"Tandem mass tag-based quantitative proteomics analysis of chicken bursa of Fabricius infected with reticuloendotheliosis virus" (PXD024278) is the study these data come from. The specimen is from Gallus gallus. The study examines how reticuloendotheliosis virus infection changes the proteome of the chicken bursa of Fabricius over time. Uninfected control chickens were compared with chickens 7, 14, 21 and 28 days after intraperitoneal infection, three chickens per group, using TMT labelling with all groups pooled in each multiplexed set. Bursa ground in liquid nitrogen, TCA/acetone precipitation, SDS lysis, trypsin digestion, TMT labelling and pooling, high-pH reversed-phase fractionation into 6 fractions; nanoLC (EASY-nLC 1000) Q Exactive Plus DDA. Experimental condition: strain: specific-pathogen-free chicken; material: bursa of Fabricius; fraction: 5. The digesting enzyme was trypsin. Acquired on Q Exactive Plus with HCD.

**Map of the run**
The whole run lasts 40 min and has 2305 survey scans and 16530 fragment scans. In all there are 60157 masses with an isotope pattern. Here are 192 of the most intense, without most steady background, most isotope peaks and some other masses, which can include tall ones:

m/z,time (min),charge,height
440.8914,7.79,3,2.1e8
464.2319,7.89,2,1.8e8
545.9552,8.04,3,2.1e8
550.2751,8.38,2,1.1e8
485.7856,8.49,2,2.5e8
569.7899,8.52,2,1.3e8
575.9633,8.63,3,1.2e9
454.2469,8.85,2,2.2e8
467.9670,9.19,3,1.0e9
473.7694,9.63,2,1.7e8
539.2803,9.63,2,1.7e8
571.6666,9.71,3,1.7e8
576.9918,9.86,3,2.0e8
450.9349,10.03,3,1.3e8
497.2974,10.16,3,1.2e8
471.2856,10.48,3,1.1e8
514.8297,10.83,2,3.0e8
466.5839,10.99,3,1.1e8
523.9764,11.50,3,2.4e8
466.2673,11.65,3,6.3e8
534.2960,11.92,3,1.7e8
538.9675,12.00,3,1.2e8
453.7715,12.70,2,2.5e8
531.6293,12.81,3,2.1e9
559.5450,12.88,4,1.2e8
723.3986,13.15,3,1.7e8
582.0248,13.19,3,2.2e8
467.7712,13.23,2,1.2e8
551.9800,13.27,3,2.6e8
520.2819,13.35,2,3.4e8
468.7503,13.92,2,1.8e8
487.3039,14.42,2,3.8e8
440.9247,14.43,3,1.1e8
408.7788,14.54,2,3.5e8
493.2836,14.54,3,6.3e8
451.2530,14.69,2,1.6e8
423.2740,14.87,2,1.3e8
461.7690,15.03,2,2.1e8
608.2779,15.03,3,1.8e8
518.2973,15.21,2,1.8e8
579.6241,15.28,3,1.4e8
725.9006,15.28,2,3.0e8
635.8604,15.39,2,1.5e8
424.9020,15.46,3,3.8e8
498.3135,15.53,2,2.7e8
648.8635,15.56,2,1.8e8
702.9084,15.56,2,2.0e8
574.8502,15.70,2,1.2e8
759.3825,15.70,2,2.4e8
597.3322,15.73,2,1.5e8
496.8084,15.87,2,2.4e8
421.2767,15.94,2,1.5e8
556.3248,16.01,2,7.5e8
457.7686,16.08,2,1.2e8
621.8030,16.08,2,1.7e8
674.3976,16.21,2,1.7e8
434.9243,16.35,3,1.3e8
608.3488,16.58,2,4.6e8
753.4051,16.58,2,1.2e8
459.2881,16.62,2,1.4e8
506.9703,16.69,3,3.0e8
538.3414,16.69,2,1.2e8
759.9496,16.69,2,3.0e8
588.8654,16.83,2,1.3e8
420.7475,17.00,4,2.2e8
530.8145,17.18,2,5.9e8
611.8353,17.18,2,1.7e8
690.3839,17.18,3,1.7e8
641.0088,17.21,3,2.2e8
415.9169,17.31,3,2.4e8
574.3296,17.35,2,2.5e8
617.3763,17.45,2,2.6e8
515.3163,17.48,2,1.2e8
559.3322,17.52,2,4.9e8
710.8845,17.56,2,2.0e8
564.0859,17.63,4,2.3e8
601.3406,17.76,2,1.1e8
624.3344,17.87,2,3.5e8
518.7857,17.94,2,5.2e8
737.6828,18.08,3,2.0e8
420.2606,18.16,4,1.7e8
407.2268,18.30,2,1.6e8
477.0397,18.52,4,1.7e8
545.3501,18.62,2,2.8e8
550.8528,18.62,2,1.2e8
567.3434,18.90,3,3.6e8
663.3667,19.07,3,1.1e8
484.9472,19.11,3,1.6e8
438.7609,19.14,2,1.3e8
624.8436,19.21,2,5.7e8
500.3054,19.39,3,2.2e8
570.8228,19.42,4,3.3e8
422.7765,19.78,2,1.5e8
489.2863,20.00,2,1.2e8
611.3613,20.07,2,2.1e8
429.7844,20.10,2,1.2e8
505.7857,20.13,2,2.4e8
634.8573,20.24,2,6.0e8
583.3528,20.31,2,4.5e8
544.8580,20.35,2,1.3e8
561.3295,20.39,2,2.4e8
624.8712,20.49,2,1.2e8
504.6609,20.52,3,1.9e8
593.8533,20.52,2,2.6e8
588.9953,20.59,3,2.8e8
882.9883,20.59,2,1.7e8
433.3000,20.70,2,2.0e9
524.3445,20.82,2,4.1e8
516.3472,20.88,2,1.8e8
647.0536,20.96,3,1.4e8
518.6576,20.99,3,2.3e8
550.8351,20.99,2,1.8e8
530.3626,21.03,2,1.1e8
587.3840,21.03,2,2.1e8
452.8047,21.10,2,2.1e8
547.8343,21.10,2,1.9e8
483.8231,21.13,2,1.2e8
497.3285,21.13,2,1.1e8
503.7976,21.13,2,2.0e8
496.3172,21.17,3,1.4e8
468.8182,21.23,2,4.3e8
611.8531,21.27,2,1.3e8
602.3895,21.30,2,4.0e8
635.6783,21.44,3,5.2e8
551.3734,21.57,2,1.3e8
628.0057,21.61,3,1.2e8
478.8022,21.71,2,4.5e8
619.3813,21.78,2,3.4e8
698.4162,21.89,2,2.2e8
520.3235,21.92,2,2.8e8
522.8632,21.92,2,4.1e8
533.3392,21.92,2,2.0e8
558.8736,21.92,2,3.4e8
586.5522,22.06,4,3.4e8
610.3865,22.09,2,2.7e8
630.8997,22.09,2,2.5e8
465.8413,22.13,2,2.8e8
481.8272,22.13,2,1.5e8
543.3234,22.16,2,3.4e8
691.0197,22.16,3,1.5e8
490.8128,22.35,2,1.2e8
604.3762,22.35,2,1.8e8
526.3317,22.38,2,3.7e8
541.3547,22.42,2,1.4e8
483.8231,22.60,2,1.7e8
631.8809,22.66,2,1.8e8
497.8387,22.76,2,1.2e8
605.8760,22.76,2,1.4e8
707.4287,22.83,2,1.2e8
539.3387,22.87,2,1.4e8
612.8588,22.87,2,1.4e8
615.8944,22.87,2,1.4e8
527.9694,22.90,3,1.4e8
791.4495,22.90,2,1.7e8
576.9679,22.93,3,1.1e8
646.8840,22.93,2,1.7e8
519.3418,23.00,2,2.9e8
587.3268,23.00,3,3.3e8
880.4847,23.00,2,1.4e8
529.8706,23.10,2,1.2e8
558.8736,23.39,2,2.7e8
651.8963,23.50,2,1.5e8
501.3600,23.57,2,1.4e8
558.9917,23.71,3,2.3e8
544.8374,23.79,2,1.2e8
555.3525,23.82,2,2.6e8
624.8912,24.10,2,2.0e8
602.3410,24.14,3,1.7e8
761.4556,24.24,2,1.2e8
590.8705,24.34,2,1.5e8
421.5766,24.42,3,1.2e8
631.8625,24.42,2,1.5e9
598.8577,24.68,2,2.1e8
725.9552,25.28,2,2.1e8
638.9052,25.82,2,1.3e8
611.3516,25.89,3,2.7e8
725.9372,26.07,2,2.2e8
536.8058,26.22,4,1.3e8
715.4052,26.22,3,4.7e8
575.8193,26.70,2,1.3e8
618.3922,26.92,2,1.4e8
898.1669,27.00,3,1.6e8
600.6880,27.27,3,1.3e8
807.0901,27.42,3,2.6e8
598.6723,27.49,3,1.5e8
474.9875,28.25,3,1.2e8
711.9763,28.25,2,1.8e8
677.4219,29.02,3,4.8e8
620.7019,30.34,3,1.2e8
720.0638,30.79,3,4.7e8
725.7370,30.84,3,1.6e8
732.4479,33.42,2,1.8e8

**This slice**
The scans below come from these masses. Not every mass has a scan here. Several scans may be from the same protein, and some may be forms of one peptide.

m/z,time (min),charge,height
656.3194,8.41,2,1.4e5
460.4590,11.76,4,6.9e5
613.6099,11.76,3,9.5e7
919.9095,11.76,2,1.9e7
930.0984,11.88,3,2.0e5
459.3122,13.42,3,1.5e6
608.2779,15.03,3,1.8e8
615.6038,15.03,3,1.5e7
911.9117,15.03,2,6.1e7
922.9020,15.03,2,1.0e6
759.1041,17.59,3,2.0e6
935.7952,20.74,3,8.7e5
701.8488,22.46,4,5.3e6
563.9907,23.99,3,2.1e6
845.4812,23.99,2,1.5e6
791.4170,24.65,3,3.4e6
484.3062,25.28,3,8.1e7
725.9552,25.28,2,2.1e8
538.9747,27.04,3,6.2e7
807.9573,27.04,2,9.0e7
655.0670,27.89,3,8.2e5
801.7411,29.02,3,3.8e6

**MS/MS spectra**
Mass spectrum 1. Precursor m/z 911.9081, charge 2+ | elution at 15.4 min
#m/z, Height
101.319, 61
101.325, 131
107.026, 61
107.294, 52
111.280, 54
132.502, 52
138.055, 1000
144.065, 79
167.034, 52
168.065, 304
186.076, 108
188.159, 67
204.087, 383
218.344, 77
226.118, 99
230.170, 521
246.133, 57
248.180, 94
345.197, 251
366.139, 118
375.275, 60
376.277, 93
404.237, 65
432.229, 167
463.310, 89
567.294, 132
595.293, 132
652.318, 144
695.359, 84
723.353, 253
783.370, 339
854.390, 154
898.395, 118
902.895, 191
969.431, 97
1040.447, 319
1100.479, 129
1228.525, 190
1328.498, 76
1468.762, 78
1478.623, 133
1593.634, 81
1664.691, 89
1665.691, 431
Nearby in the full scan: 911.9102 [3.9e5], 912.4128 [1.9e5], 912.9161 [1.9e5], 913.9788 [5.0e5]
Ions assigned:
m/z 376.277: y1
m/z 463.310: y2
m/z 783.370: y4
m/z 898.395: y5
m/z 969.431: y6
m/z 1100.479: y7
m/z 1228.525: y9
m/z 1478.623: y11
m/z 345.197: b1
m/z 432.229: b2
m/z 595.293: b3
m/z 652.318: b4
m/z 723.353: b5
m/z 854.390: b6
m/z 1040.447: b8
m/z 404.237: a2
m/z 567.294: a3
m/z 695.359: a5
m/z 902.895: precursor-H2O++
m/z 230.170: whole tag
Best candidate: (+229.16)-DSYGAMADC(+57.02)C(+57.02)SK(+229.16)
Match probability: 0.99
From: Albumin (ALB, P19121)

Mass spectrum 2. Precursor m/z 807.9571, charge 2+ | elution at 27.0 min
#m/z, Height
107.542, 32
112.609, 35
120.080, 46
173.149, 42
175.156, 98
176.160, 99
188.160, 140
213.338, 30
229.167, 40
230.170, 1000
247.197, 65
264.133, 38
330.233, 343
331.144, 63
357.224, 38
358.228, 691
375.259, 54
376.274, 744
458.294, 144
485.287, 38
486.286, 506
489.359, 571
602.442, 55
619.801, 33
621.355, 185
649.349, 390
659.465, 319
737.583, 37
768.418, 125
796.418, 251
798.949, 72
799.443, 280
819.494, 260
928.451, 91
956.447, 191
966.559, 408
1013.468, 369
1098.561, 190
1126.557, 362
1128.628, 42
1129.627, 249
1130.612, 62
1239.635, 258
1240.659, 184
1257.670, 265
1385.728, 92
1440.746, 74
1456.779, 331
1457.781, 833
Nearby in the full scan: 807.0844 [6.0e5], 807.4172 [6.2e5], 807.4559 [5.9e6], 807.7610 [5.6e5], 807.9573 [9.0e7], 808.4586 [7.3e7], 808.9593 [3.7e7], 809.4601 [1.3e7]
Ions assigned:
m/z 376.274: y1
m/z 489.359: y2
m/z 602.442: y3
m/z 659.465: y4
m/z 330.233: y4++
m/z 819.494: y5
m/z 966.559: y6
m/z 1129.627: y7
m/z 358.228: b1
m/z 486.286: b2
m/z 649.349: b3
m/z 796.418: b4
m/z 956.447: b5
m/z 1013.468: b6
m/z 1126.557: b7
m/z 1239.635: b8
m/z 1240.659: y8-NH3
m/z 458.294: a2
m/z 621.355: a3
m/z 768.418: a4
m/z 928.451: a5
m/z 1098.561: a7
m/z 798.949: precursor-H2O++
m/z 799.443: precursor-NH3++
m/z 331.144: internal C(+57.02)GI
m/z 120.080: F immonium
m/z 230.170: whole tag
Best candidate: (+229.16)-QQYFC(+57.02)GILK(+229.16)
Match probability: 0.99
From: Albumin (ALB, P19121)

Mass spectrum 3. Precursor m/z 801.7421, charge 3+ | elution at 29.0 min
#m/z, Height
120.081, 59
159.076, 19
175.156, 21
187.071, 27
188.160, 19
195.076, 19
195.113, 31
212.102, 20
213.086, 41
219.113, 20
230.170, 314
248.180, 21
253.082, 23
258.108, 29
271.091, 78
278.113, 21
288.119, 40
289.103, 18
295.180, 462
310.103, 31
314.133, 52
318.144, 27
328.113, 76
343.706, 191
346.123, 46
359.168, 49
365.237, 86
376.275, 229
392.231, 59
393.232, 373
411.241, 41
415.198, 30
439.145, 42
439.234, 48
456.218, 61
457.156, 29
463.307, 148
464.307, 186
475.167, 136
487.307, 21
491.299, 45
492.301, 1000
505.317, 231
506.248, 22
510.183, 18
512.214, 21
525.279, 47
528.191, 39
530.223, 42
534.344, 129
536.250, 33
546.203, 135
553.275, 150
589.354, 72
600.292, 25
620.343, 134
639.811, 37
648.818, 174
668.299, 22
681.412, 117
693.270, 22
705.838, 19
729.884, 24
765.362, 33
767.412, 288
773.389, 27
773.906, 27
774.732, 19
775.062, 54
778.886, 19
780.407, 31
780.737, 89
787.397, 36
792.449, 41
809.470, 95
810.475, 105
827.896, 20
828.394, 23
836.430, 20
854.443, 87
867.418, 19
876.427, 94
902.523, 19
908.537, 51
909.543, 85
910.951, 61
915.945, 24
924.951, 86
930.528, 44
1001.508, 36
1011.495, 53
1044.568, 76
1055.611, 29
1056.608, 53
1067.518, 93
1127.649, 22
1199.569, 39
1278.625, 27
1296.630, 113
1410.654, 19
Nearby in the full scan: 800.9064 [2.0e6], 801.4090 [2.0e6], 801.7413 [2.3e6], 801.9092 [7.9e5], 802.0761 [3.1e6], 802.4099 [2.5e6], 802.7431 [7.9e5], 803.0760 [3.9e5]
Ions assigned: none made
Best candidate: not identified

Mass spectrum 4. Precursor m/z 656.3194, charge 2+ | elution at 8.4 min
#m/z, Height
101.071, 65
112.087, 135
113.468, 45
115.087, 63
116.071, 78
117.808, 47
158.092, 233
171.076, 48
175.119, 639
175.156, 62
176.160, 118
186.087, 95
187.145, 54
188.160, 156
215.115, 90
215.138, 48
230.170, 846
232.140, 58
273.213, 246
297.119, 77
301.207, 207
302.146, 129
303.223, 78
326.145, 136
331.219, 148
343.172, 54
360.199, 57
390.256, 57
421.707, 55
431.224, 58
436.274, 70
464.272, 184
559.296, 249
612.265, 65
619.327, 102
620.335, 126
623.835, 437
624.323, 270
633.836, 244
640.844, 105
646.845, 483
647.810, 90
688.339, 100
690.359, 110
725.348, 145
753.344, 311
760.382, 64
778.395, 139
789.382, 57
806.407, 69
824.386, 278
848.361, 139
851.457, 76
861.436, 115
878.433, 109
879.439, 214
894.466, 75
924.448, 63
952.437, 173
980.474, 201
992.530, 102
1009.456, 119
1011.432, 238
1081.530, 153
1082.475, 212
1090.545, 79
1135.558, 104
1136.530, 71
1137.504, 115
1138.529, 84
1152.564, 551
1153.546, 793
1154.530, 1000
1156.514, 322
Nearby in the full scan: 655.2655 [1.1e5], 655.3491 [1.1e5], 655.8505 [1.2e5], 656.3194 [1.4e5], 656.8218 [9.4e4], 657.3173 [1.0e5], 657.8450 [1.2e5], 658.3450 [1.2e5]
Ions assigned:
m/z 175.119: y1
m/z 360.199: y3
m/z 559.296: y5
m/z 688.339: y6
m/z 848.361: y7
m/z 1011.432: y8
m/z 301.207: b1
m/z 464.272: b2
m/z 753.344: b4
m/z 824.386: b5
m/z 952.437: b6
m/z 1009.456: b7
m/z 1137.504: b8
m/z 158.092: y1-NH3
m/z 343.172: y3-NH3
m/z 273.213: a1
m/z 436.274: a2
m/z 725.348: a4
m/z 924.448: a6
m/z 647.810: precursor-NH3++
m/z 101.071: Q immonium
m/z 112.087: R-NH3 immonium
m/z 230.170: whole tag
Best candidate: (+229.16)-AYC(+57.02)EAQGQR
Match probability: 0.99
From: Exosome complex component 10 (EXOSC10, A0A8V0ZSG2)

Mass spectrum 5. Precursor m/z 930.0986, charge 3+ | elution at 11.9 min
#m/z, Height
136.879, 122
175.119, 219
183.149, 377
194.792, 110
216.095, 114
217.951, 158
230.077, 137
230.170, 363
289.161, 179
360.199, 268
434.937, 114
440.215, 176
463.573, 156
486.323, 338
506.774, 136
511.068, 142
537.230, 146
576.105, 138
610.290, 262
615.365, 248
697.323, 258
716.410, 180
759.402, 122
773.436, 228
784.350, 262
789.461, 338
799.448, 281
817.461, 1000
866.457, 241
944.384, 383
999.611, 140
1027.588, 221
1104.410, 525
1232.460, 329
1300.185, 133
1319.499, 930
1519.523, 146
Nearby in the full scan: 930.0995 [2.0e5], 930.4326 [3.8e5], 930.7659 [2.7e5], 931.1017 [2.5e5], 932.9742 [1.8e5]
Ions assigned:
m/z 175.119: y1
m/z 289.161: y2
m/z 360.199: y3
m/z 610.290: y5
m/z 697.323: y6
m/z 784.350: y7
m/z 944.384: y8
m/z 1104.410: y9
m/z 1232.460: y10
m/z 1319.499: y11
m/z 486.323: b2
m/z 615.365: b3
m/z 716.410: b4
m/z 817.461: b5
m/z 1027.588: b7
m/z 799.448: b5-H2O
m/z 789.461: a5
m/z 216.095: internal SQ
m/z 230.077: internal ND
m/z 440.215: internal PIND
m/z 230.170: whole tag
Best candidate: K(+229.16)QETTPINDNVSQC(+57.02)C(+57.02)SSSYANR
Match probability: 0.99
From: a variant or close relative of Albumin (ALB, P19121)

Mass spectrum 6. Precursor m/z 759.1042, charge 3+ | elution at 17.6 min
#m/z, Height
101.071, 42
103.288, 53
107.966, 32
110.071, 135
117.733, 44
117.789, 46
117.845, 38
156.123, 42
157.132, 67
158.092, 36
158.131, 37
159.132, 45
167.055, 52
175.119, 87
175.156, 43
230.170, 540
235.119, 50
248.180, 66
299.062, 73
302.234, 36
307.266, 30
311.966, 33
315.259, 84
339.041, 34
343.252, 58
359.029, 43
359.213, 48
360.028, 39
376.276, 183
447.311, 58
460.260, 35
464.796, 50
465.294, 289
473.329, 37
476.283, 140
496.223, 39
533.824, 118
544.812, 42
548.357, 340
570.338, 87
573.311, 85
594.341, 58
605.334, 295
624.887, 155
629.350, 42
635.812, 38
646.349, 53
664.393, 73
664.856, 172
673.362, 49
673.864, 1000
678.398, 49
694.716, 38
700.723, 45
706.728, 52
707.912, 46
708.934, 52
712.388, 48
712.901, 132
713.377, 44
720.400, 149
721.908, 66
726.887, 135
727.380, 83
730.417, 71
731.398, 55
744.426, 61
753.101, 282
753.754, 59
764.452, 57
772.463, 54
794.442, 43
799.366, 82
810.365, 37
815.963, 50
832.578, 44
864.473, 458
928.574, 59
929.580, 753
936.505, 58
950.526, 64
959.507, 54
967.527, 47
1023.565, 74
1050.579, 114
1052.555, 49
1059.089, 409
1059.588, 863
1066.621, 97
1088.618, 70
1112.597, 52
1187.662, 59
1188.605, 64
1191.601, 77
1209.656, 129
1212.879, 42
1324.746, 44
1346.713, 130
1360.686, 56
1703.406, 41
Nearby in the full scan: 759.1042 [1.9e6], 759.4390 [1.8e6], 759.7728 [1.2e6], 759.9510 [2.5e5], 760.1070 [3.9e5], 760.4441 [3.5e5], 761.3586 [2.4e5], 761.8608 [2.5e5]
Ions assigned: none made
Best candidate: unidentified

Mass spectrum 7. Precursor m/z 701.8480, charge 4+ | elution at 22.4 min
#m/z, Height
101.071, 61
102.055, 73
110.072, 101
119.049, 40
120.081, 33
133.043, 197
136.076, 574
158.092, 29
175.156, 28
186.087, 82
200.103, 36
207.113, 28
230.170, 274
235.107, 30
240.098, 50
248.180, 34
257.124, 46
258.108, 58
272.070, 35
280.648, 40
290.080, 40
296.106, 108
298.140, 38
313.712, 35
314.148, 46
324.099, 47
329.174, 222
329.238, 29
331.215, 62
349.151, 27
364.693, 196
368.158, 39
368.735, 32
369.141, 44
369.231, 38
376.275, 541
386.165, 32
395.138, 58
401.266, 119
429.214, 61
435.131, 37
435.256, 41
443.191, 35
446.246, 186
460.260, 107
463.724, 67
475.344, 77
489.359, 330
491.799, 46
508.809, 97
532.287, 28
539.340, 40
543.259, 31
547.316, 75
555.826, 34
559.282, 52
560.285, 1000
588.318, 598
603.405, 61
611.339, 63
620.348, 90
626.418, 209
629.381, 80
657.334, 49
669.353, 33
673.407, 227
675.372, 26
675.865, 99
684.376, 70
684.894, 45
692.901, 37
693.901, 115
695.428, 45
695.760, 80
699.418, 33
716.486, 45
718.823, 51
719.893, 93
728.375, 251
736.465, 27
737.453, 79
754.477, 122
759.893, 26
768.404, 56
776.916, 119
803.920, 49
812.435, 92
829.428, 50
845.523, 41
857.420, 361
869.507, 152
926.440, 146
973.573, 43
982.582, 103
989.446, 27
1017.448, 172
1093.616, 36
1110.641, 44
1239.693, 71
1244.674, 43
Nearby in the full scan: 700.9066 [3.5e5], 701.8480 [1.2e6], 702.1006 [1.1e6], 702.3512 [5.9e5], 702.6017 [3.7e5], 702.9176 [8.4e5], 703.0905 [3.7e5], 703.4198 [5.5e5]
Ions assigned:
m/z 376.275: y1
m/z 489.359: y2
m/z 626.418: y3
m/z 313.712: y3++
m/z 754.477: y4
m/z 869.507: y5
m/z 435.256: y5++
m/z 982.582: y6
m/z 491.799: y6++
m/z 1110.641: y7
m/z 555.826: y7++
m/z 1239.693: y8
m/z 620.348: y8++
m/z 684.376: y9++
m/z 719.893: y10++
m/z 776.916: y11++
m/z 812.435: y12++
m/z 331.215: b1
m/z 446.246: b2
m/z 560.285: b3
m/z 657.334: b4
m/z 728.375: b5
m/z 857.420: b6
m/z 1017.448: b7
m/z 736.465: y4-H2O
m/z 737.453: y4-NH3
m/z 369.231: y4-NH3++
m/z 1093.616: y7-NH3
m/z 547.316: y7-NH3++
m/z 611.339: y8-H2O++
m/z 675.372: y9-H2O++
m/z 675.865: y9-NH3++
m/z 768.404: y11-NH3++
m/z 803.920: y12-NH3++
m/z 543.259: b3-NH3
m/z 532.287: a3
m/z 829.428: a6
m/z 158.092: internal AN-CO
m/z 186.087: internal AN
m/z 200.103: internal AQ
m/z 207.113: internal YA-CO
m/z 235.107: internal YA
m/z 240.098: internal QE-H2O
m/z 257.124: internal ANA
m/z 258.108: internal QE
m/z 272.070: internal EC(+57.02)-H2O
m/z 290.080: internal EC(+57.02)
m/z 296.106: internal C(+57.02)Y-CO
m/z 298.140: internal PAE
m/z 314.148: internal NAQ
m/z 324.099: internal C(+57.02)Y
m/z 349.151: internal YAN
m/z 368.158: internal QEQ-H2O
m/z 386.165: internal QEQ
m/z 395.138: internal C(+57.02)YA
m/z 443.191: internal NAQE
m/z 101.071: Q immonium
m/z 102.055: E immonium
m/z 110.072: H immonium
m/z 133.043: C(cam) immonium
m/z 136.076: Y immonium
m/z 230.170: whole tag
Best candidate: (+229.16)-TDNPAEC(+57.02)YANAQEQLN(+0.98)QHIK(+229.16) isolated at M+1
Match probability: 0.90
From: Albumin (ALB, P19121)

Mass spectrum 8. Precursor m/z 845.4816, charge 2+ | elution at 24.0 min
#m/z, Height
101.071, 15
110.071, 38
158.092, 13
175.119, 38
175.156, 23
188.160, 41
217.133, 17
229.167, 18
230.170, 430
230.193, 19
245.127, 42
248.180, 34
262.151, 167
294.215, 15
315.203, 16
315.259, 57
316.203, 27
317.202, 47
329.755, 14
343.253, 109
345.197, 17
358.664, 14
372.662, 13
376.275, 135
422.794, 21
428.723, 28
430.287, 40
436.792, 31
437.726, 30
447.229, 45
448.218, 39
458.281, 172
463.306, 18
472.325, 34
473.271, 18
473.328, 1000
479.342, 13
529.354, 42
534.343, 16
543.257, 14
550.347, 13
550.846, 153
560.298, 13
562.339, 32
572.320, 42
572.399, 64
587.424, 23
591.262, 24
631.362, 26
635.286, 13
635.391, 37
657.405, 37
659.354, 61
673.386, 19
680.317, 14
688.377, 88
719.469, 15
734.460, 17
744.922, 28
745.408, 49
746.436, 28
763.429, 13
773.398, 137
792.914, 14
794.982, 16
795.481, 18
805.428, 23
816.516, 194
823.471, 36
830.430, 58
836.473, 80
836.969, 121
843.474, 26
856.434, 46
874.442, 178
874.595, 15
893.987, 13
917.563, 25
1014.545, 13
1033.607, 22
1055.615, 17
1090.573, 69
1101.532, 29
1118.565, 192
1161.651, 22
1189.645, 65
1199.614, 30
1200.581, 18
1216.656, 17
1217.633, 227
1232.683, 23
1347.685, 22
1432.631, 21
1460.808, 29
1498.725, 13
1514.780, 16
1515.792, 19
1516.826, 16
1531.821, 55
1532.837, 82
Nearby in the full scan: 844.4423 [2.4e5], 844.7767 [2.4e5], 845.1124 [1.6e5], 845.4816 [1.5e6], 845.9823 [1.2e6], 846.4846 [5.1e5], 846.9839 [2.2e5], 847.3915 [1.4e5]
Ions assigned:
m/z 376.275: y1
m/z 473.328: y2
m/z 572.399: y3
m/z 719.469: y4
m/z 816.516: y5
m/z 917.563: y6
m/z 1232.683: y9
m/z 343.253: b1
m/z 458.281: b2
m/z 572.320: b3
m/z 659.354: b4
m/z 773.398: b5
m/z 874.442: b6
m/z 1118.565: b8
m/z 1217.633: b9
m/z 856.434: b6-H2O
m/z 1101.532: b8-NH3
m/z 1199.614: b9-H2O
m/z 315.259: a1
m/z 430.287: a2
m/z 631.362: a4
m/z 745.408: a5
m/z 1090.573: a8
m/z 1189.645: a9
m/z 836.473: precursor-H2O++
m/z 836.969: precursor-NH3++
m/z 217.133: internal PF-CO
m/z 245.127: internal PF
m/z 230.170: whole tag
Best candidate: (+229.16)-IDNSNTPFVPK(+229.16)
Match probability: 0.99
From: Exosome complex component 10 (EXOSC10, A0A8V0ZSG2)
Likely also present: (+229.16)-SLVQGELVTASK(+229.16)/2 at m/z 845.51, with y2 463.306, b3 529.354, y3 534.343, y4 635.391, y5 734.460, b6 843.474, y8 1033.607

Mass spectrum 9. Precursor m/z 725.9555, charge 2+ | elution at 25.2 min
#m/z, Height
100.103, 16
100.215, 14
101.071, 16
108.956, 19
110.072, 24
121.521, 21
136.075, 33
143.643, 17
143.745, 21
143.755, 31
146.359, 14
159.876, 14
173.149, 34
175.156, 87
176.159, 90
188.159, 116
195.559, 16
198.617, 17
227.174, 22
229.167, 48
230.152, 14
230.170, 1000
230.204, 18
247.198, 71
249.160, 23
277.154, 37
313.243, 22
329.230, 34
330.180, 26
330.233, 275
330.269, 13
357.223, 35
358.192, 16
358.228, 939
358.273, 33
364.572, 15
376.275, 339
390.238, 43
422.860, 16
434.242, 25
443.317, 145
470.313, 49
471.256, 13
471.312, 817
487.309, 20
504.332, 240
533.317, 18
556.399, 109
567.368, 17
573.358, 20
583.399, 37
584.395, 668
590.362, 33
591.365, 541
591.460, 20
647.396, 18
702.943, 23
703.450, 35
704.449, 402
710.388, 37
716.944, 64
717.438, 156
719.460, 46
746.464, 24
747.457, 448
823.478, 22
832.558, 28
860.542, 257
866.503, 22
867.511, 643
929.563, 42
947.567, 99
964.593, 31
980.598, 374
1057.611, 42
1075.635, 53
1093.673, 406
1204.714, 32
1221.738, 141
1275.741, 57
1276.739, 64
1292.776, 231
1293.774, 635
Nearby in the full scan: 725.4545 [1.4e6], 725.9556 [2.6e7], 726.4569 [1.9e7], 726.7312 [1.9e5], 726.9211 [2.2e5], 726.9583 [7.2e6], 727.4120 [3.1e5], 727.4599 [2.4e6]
Ions assigned:
m/z 376.275: y1
m/z 504.332: y2
m/z 591.365: y3
m/z 704.449: y4
m/z 867.511: y5
m/z 980.598: y6
m/z 1093.673: y7
m/z 358.228: b1
m/z 471.312: b2
m/z 584.395: b3
m/z 747.457: b4
m/z 860.542: b5
m/z 947.567: b6
m/z 1075.635: b7
m/z 487.309: y2-NH3
m/z 573.358: y3-H2O
m/z 567.368: b3-NH3
m/z 929.563: b6-H2O
m/z 330.233: a1
m/z 443.317: a2
m/z 556.399: a3
m/z 719.460: a4
m/z 716.944: precursor-H2O++
m/z 717.438: precursor-NH3++
m/z 227.174: internal LI
m/z 249.160: internal IY-CO
m/z 277.154: internal IY
m/z 390.238: internal LIY
m/z 101.071: Q immonium
m/z 136.075: Y immonium
m/z 230.170: whole tag
Best candidate: (+229.16)-QLIYLSQK(+229.16)
Match probability: 0.99
From: Albumin (ALB, P19121)

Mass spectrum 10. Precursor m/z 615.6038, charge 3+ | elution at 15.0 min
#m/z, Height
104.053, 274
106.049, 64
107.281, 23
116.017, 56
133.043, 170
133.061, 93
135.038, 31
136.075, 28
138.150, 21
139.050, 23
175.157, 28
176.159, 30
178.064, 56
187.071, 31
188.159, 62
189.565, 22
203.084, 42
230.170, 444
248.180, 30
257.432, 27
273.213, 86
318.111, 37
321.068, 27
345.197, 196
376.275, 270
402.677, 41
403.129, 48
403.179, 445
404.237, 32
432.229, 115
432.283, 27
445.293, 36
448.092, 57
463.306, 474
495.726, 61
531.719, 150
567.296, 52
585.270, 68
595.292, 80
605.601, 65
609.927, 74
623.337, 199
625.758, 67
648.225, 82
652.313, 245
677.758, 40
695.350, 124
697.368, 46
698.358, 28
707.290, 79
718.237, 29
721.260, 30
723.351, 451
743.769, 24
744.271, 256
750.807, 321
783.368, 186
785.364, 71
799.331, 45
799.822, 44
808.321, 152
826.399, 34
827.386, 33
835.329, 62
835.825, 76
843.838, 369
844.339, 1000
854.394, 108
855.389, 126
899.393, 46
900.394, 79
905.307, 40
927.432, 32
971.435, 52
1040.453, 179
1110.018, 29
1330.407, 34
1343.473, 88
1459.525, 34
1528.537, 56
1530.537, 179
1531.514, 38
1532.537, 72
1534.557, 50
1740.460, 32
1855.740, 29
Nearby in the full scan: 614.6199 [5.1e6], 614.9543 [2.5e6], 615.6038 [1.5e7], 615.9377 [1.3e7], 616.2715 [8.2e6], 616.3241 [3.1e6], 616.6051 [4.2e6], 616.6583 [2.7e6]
Relative to scan 1, the neutral mass is about 21.99 Da heavier. Recurring here: that scan's b2, b3, b4, b5, b6, y1, y2 and y4.
Ions assigned:
m/z 376.275: y1
m/z 463.306: y2
m/z 623.337: y3
m/z 783.368: y4
m/z 625.758: y9++
m/z 707.290: y10++
m/z 750.807: y11++
m/z 345.197: b1
m/z 432.229: b2
m/z 595.292: b3
m/z 652.313: b4
m/z 723.351: b5
m/z 854.394: b6
m/z 445.293: y2-H2O
m/z 404.237: a2
m/z 567.296: a3
m/z 695.350: a5
m/z 826.399: a6
m/z 609.927: precursor-NH3+++
m/z 104.053: M immonium
m/z 133.043: C(cam) immonium
m/z 136.075: Y immonium
m/z 230.170: whole tag
Best candidate: (+229.16)-DSYGAMADC(+57.02)C(+57.02)SK(+229.16) plus a sodium ion in place of a proton (+21.982 Da), site not determined
Match probability: 0.90
From: Albumin (ALB, P19121)

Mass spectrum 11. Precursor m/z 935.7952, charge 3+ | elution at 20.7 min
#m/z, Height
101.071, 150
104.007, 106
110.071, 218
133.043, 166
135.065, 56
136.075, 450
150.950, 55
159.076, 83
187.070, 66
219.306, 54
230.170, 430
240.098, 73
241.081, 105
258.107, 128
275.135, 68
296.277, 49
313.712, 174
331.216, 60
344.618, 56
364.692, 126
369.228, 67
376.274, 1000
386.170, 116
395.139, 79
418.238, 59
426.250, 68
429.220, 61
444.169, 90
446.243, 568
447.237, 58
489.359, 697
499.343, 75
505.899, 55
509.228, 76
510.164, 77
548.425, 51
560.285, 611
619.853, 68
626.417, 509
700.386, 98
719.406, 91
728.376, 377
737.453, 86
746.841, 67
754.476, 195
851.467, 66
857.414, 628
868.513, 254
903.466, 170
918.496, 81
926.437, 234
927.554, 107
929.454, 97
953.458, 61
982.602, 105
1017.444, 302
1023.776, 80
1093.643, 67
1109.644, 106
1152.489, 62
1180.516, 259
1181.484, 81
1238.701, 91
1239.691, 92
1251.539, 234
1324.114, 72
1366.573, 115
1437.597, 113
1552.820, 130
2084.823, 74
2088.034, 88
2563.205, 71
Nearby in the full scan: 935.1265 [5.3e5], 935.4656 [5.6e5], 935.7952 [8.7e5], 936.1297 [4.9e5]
Ions assigned:
m/z 376.274: y1
m/z 489.359: y2
m/z 626.417: y3
m/z 313.712: y3++
m/z 754.476: y4
m/z 868.513: y5
m/z 1238.701: y8
m/z 619.853: y8++
m/z 719.406: y10++
m/z 1552.820: y11
m/z 331.216: b1
m/z 446.243: b2
m/z 560.285: b3
m/z 728.376: b5
m/z 857.414: b6
m/z 1017.444: b7
m/z 1180.516: b8
m/z 1251.539: b9
m/z 1366.573: b10
m/z 1437.597: b11
m/z 737.453: y4-NH3
m/z 369.228: y4-NH3++
m/z 426.250: y5-NH3++
m/z 929.454: precursor-NH3+++
m/z 159.076: internal AN(+0.98)-CO
m/z 187.070: internal AN(+0.98)
m/z 240.098: internal QE-H2O
m/z 258.107: internal QE
m/z 395.139: internal C(+57.02)YA
m/z 444.169: internal N(+0.98)AQE
m/z 510.164: internal C(+57.02)YAN(+0.98)
m/z 101.071: Q immonium
m/z 110.071: H immonium
m/z 133.043: C(cam) immonium
m/z 136.075: Y immonium
m/z 230.170: whole tag
Best candidate: (+229.16)-TDNPAEC(+57.02)YAN(+0.98)AQEQLNQHIK(+229.16) isolated at M+2
Match probability: 0.90
From: Albumin (ALB, P19121)

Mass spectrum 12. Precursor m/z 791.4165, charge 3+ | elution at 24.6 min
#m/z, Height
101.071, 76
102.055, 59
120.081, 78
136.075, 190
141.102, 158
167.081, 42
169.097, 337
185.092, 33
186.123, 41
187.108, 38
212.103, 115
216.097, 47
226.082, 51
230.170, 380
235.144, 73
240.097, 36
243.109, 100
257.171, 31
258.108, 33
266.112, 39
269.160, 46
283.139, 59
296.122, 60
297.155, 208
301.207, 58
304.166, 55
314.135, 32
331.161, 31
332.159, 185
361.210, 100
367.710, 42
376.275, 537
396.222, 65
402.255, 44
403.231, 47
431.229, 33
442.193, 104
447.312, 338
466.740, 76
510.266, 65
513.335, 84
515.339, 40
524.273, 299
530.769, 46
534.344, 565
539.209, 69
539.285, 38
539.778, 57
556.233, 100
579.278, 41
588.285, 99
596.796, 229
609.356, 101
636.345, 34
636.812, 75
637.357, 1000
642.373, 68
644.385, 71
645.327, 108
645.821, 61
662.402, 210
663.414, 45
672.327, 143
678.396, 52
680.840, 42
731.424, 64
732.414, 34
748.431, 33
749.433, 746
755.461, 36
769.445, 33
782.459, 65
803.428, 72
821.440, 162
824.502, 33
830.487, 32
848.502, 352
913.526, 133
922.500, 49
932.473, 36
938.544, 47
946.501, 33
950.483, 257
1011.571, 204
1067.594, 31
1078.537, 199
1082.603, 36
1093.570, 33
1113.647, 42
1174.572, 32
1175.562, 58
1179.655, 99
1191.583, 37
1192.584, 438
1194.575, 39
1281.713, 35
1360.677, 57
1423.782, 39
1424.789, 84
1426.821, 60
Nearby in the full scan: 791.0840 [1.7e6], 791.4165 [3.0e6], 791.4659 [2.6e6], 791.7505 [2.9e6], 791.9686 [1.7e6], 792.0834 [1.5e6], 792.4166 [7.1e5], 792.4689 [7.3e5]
Ions assigned:
m/z 376.275: y1
m/z 447.312: y2
m/z 534.344: y3
m/z 662.402: y4
m/z 749.433: y5
m/z 848.502: y6
m/z 1011.571: y7
m/z 1082.603: y8
m/z 1179.655: y9
m/z 361.210: b1
m/z 524.273: b2
m/z 637.357: b3
m/z 821.440: b5
m/z 950.483: b6
m/z 1078.537: b7
m/z 1192.584: b8
m/z 1360.677: b10
m/z 644.385: y4-H2O
m/z 731.424: y5-H2O
m/z 732.414: y5-NH3
m/z 830.487: y6-H2O
m/z 803.428: b5-H2O
m/z 932.473: b6-H2O
m/z 1174.572: b8-H2O
m/z 1175.562: b8-NH3
m/z 609.356: a3
m/z 141.102: internal PA-CO
m/z 167.081: internal PS-H2O
m/z 169.097: internal PA
m/z 185.092: internal PS
m/z 187.108: internal VS
m/z 212.103: internal NP
m/z 216.097: internal SQ
m/z 240.097: internal EQ-H2O
m/z 243.109: internal QN
m/z 258.108: internal EQ
m/z 283.139: internal NPA
m/z 296.122: internal PSE-H2O
m/z 314.135: internal PSE
m/z 332.159: internal PAY
m/z 431.229: internal PAYV
m/z 442.193: internal PSEQ
m/z 556.233: internal PSEQN
m/z 101.071: Q immonium
m/z 102.055: E immonium
m/z 136.075: Y immonium
m/z 230.170: whole tag
Best candidate: (+229.16)-MYLPSEQNPAYVSQSAK(+229.16) isolated at M+1
Match probability: 0.99
From: Exosome complex component 10 (EXOSC10, A0A8V0ZSG2)

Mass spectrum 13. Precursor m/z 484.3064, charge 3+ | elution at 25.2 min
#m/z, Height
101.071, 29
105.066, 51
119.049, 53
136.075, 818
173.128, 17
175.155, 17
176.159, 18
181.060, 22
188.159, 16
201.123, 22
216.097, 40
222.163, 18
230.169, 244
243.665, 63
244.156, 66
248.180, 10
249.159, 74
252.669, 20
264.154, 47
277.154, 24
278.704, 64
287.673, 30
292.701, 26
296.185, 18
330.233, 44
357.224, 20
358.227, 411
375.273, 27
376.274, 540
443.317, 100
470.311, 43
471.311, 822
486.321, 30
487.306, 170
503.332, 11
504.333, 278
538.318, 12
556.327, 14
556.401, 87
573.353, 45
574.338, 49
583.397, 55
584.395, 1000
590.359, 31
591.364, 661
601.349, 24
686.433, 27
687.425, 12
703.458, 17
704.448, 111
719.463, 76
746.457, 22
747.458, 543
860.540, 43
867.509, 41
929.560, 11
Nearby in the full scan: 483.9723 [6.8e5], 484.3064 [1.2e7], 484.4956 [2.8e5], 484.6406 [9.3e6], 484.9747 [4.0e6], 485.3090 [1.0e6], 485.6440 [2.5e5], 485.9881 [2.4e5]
Same neutral mass as scan 9, in a different charge state and at about the same time. The peaks in common include scan 9's b3, b4, b5, y1, y2, y3, y4 and y5.
Ions assigned:
m/z 376.274: y1
m/z 504.333: y2
m/z 252.669: y2++
m/z 591.364: y3
m/z 296.185: y3++
m/z 704.448: y4
m/z 867.509: y5
m/z 358.227: b1
m/z 471.311: b2
m/z 584.395: b3
m/z 747.458: b4
m/z 860.540: b5
m/z 486.321: y2-H2O
m/z 487.306: y2-NH3
m/z 244.156: y2-NH3++
m/z 573.353: y3-H2O
m/z 574.338: y3-NH3
m/z 287.673: y3-NH3++
m/z 686.433: y4-H2O
m/z 687.425: y4-NH3
m/z 929.560: b6-H2O
m/z 330.233: a1
m/z 443.317: a2
m/z 556.401: a3
m/z 719.463: a4
m/z 173.128: internal LS-CO
m/z 201.123: internal LS
m/z 216.097: internal SQ
m/z 249.159: internal IY-CO
m/z 277.154: internal IY
m/z 101.071: Q immonium
m/z 136.075: Y immonium
m/z 230.169: whole tag
Best candidate: (+229.16)-QLIYLSQK(+229.16)
Match probability: 0.99
From: Albumin (ALB, P19121)

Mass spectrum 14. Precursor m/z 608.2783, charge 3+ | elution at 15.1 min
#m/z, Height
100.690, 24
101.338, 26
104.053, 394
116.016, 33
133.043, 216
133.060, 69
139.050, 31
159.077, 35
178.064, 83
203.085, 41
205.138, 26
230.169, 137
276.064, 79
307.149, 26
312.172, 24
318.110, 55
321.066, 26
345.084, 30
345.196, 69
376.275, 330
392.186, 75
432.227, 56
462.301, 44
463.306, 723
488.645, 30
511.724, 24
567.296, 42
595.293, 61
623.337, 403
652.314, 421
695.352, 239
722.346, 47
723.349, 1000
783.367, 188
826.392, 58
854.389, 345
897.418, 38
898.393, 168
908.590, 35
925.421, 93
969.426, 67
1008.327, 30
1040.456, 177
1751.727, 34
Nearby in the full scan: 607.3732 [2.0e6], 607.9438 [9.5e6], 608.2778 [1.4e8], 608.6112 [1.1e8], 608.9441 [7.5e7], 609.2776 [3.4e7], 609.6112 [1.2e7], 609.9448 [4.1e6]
The same neutral mass as scan 1, in a different charge state and at about the same time. Recurring here: scan 1's b5, b6, b8, y1, y2, y4, y5 and y6.
Ions assigned:
m/z 376.275: y1
m/z 463.306: y2
m/z 623.337: y3
m/z 312.172: y3++
m/z 783.367: y4
m/z 392.186: y4++
m/z 898.393: y5
m/z 969.426: y6
m/z 345.196: b1
m/z 432.227: b2
m/z 595.293: b3
m/z 652.314: b4
m/z 723.349: b5
m/z 854.389: b6
m/z 925.421: b7
m/z 1040.456: b8
m/z 567.296: a3
m/z 695.352: a5
m/z 826.392: a6
m/z 203.085: internal AM
m/z 276.064: internal DC(+57.02)
m/z 318.110: internal MAD
m/z 321.066: internal C(+57.02)C(+57.02)
m/z 104.053: M immonium
m/z 133.043: C(cam) immonium
m/z 230.169: whole tag
Best candidate: (+229.16)-DSYGAMADC(+57.02)C(+57.02)SK(+229.16)
Match probability: 0.99
From: Albumin (ALB, P19121)

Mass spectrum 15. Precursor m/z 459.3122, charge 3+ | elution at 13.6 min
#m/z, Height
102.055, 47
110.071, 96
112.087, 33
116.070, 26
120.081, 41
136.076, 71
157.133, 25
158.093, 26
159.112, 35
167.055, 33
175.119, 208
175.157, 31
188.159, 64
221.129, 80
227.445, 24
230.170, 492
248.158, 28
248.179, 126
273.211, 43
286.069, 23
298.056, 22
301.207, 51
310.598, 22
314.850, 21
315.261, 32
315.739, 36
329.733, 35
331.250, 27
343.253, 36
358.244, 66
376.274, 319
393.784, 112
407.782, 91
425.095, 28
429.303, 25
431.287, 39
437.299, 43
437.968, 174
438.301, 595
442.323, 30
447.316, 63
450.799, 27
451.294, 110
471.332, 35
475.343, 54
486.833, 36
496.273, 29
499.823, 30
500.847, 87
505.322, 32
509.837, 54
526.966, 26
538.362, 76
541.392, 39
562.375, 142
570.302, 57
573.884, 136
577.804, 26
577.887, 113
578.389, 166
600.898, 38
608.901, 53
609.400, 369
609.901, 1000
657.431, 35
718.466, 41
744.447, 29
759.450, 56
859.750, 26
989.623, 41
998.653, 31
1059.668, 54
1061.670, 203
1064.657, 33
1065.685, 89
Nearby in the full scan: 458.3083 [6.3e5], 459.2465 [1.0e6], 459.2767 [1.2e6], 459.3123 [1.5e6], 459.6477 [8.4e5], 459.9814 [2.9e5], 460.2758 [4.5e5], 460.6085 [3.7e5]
Ions assigned:
m/z 376.274: y1
m/z 475.343: y2
m/z 562.375: y3
m/z 718.466: y5
m/z 538.362: y6++
m/z 301.207: b1
m/z 329.733: b2++
m/z 358.244: b3++
m/z 407.782: b4++
m/z 451.294: b5++
m/z 273.211: a1
m/z 230.170: whole tag
Best candidate: (+229.16)-AK(+229.16)GVSVK(+229.16)
Match probability: 0.99
From: Albumin (ALB, P19121)

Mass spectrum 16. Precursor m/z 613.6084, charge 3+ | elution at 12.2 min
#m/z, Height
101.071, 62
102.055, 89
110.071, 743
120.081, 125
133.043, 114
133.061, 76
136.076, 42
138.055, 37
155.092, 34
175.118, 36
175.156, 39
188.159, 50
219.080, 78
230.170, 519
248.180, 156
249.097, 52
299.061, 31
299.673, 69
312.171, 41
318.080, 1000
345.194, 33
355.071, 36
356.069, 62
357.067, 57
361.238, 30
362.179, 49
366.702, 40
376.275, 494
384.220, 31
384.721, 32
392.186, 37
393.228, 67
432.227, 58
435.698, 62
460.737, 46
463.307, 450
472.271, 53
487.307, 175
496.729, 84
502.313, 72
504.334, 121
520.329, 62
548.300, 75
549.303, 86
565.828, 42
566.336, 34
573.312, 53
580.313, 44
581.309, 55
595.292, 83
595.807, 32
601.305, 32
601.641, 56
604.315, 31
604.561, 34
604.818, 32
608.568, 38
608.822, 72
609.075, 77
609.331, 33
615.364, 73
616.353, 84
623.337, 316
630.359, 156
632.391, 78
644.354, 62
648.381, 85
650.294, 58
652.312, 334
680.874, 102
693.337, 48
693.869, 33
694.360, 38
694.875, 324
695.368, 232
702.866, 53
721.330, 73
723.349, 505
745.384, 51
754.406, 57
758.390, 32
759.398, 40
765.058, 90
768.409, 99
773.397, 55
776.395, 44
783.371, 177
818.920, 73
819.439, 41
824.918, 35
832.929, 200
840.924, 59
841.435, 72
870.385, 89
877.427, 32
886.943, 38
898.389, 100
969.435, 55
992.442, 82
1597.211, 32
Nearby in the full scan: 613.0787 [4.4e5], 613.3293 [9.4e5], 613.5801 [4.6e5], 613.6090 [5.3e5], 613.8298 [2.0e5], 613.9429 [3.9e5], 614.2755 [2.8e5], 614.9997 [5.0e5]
Compared with scan 14, this peptide measures about 15.99 Da heavier. Recurring here: scan 14's y1, y2, y3, y3++, y4, y4++, y5 and y6. Moved by the same mass: that scan's b6 to 870.385.
Ions assigned:
m/z 376.275: y1
m/z 463.307: y2
m/z 623.337: y3
m/z 312.171: y3++
m/z 783.371: y4
m/z 392.186: y4++
m/z 898.389: y5
m/z 969.435: y6
m/z 345.194: b1
m/z 432.227: b2
m/z 595.292: b3
m/z 652.312: b4
m/z 723.349: b5
m/z 870.385: b6
m/z 877.427: b7-CH4SO
m/z 133.043: C(cam) immonium
m/z 136.076: Y immonium
m/z 230.170: whole tag
Best candidate: (+229.16)-DSYGAM(+15.99)ADC(+57.02)C(+57.02)SK(+229.16)
Match probability: 0.99
From: Albumin (ALB, P19121)

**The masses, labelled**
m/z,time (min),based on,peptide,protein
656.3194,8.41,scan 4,(+229.16)-AYC(+57.02)EAQGQR,EXOSC10
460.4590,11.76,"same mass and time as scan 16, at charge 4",(+229.16)-DSYGAM(+15.99)ADC(+57.02)C(+57.02)SK(+229.16),ALB
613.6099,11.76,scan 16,(+229.16)-DSYGAM(+15.99)ADC(+57.02)C(+57.02)SK(+229.16),ALB
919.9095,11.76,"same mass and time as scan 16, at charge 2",(+229.16)-DSYGAM(+15.99)ADC(+57.02)C(+57.02)SK(+229.16),ALB
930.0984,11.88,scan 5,K(+229.16)QETTPINDNVSQC(+57.02)C(+57.02)SSSYANR,a variant or close relative of ALB
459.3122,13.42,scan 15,(+229.16)-AK(+229.16)GVSVK(+229.16),ALB
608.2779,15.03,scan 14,(+229.16)-DSYGAMADC(+57.02)C(+57.02)SK(+229.16),ALB
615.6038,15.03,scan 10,"(+229.16)-DSYGAMADC(+57.02)C(+57.02)SK(+229.16), carrying a sodium ion in place of a proton (+21.982 Da) at an undetermined site",ALB
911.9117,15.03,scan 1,(+229.16)-DSYGAMADC(+57.02)C(+57.02)SK(+229.16),ALB
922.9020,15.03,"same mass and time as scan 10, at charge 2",(+229.16)-DSYGAMADC(+57.02)C(+57.02)SK(+229.16) with a sodium ion in place of a proton (+21.982 Da) (unlocalised),ALB
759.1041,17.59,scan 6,unlabelled,-
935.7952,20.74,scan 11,(+229.16)-TDNPAEC(+57.02)YAN(+0.98)AQEQLNQHIK(+229.16) isolated at M+2,ALB
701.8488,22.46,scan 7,(+229.16)-TDNPAEC(+57.02)YANAQEQLN(+0.98)QHIK(+229.16) isolated at M+1,ALB
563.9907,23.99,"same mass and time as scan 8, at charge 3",(+229.16)-IDNSNTPFVPK(+229.16),EXOSC10
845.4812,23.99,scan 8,(+229.16)-IDNSNTPFVPK(+229.16),EXOSC10
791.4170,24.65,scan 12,(+229.16)-MYLPSEQNPAYVSQSAK(+229.16) isolated at M+1,EXOSC10
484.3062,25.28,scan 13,(+229.16)-QLIYLSQK(+229.16),ALB
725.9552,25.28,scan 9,(+229.16)-QLIYLSQK(+229.16),ALB
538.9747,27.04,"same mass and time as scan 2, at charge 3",(+229.16)-QQYFC(+57.02)GILK(+229.16),ALB
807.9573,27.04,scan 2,(+229.16)-QQYFC(+57.02)GILK(+229.16),ALB
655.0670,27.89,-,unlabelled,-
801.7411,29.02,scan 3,unlabelled,-

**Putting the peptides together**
- Scans 1, 2, 5, 7, 9, 10, 11, 13, 14, 15 and 16: 6 peptides of Albumin (ALB, P19121) or of its close relatives.
- Scans 4, 8 and 12: 3 peptides of Exosome complex component 10 (EXOSC10, A0A8V0ZSG2). These scans cover residues 29-37, 149-159 and 658-674 of its 849 residues.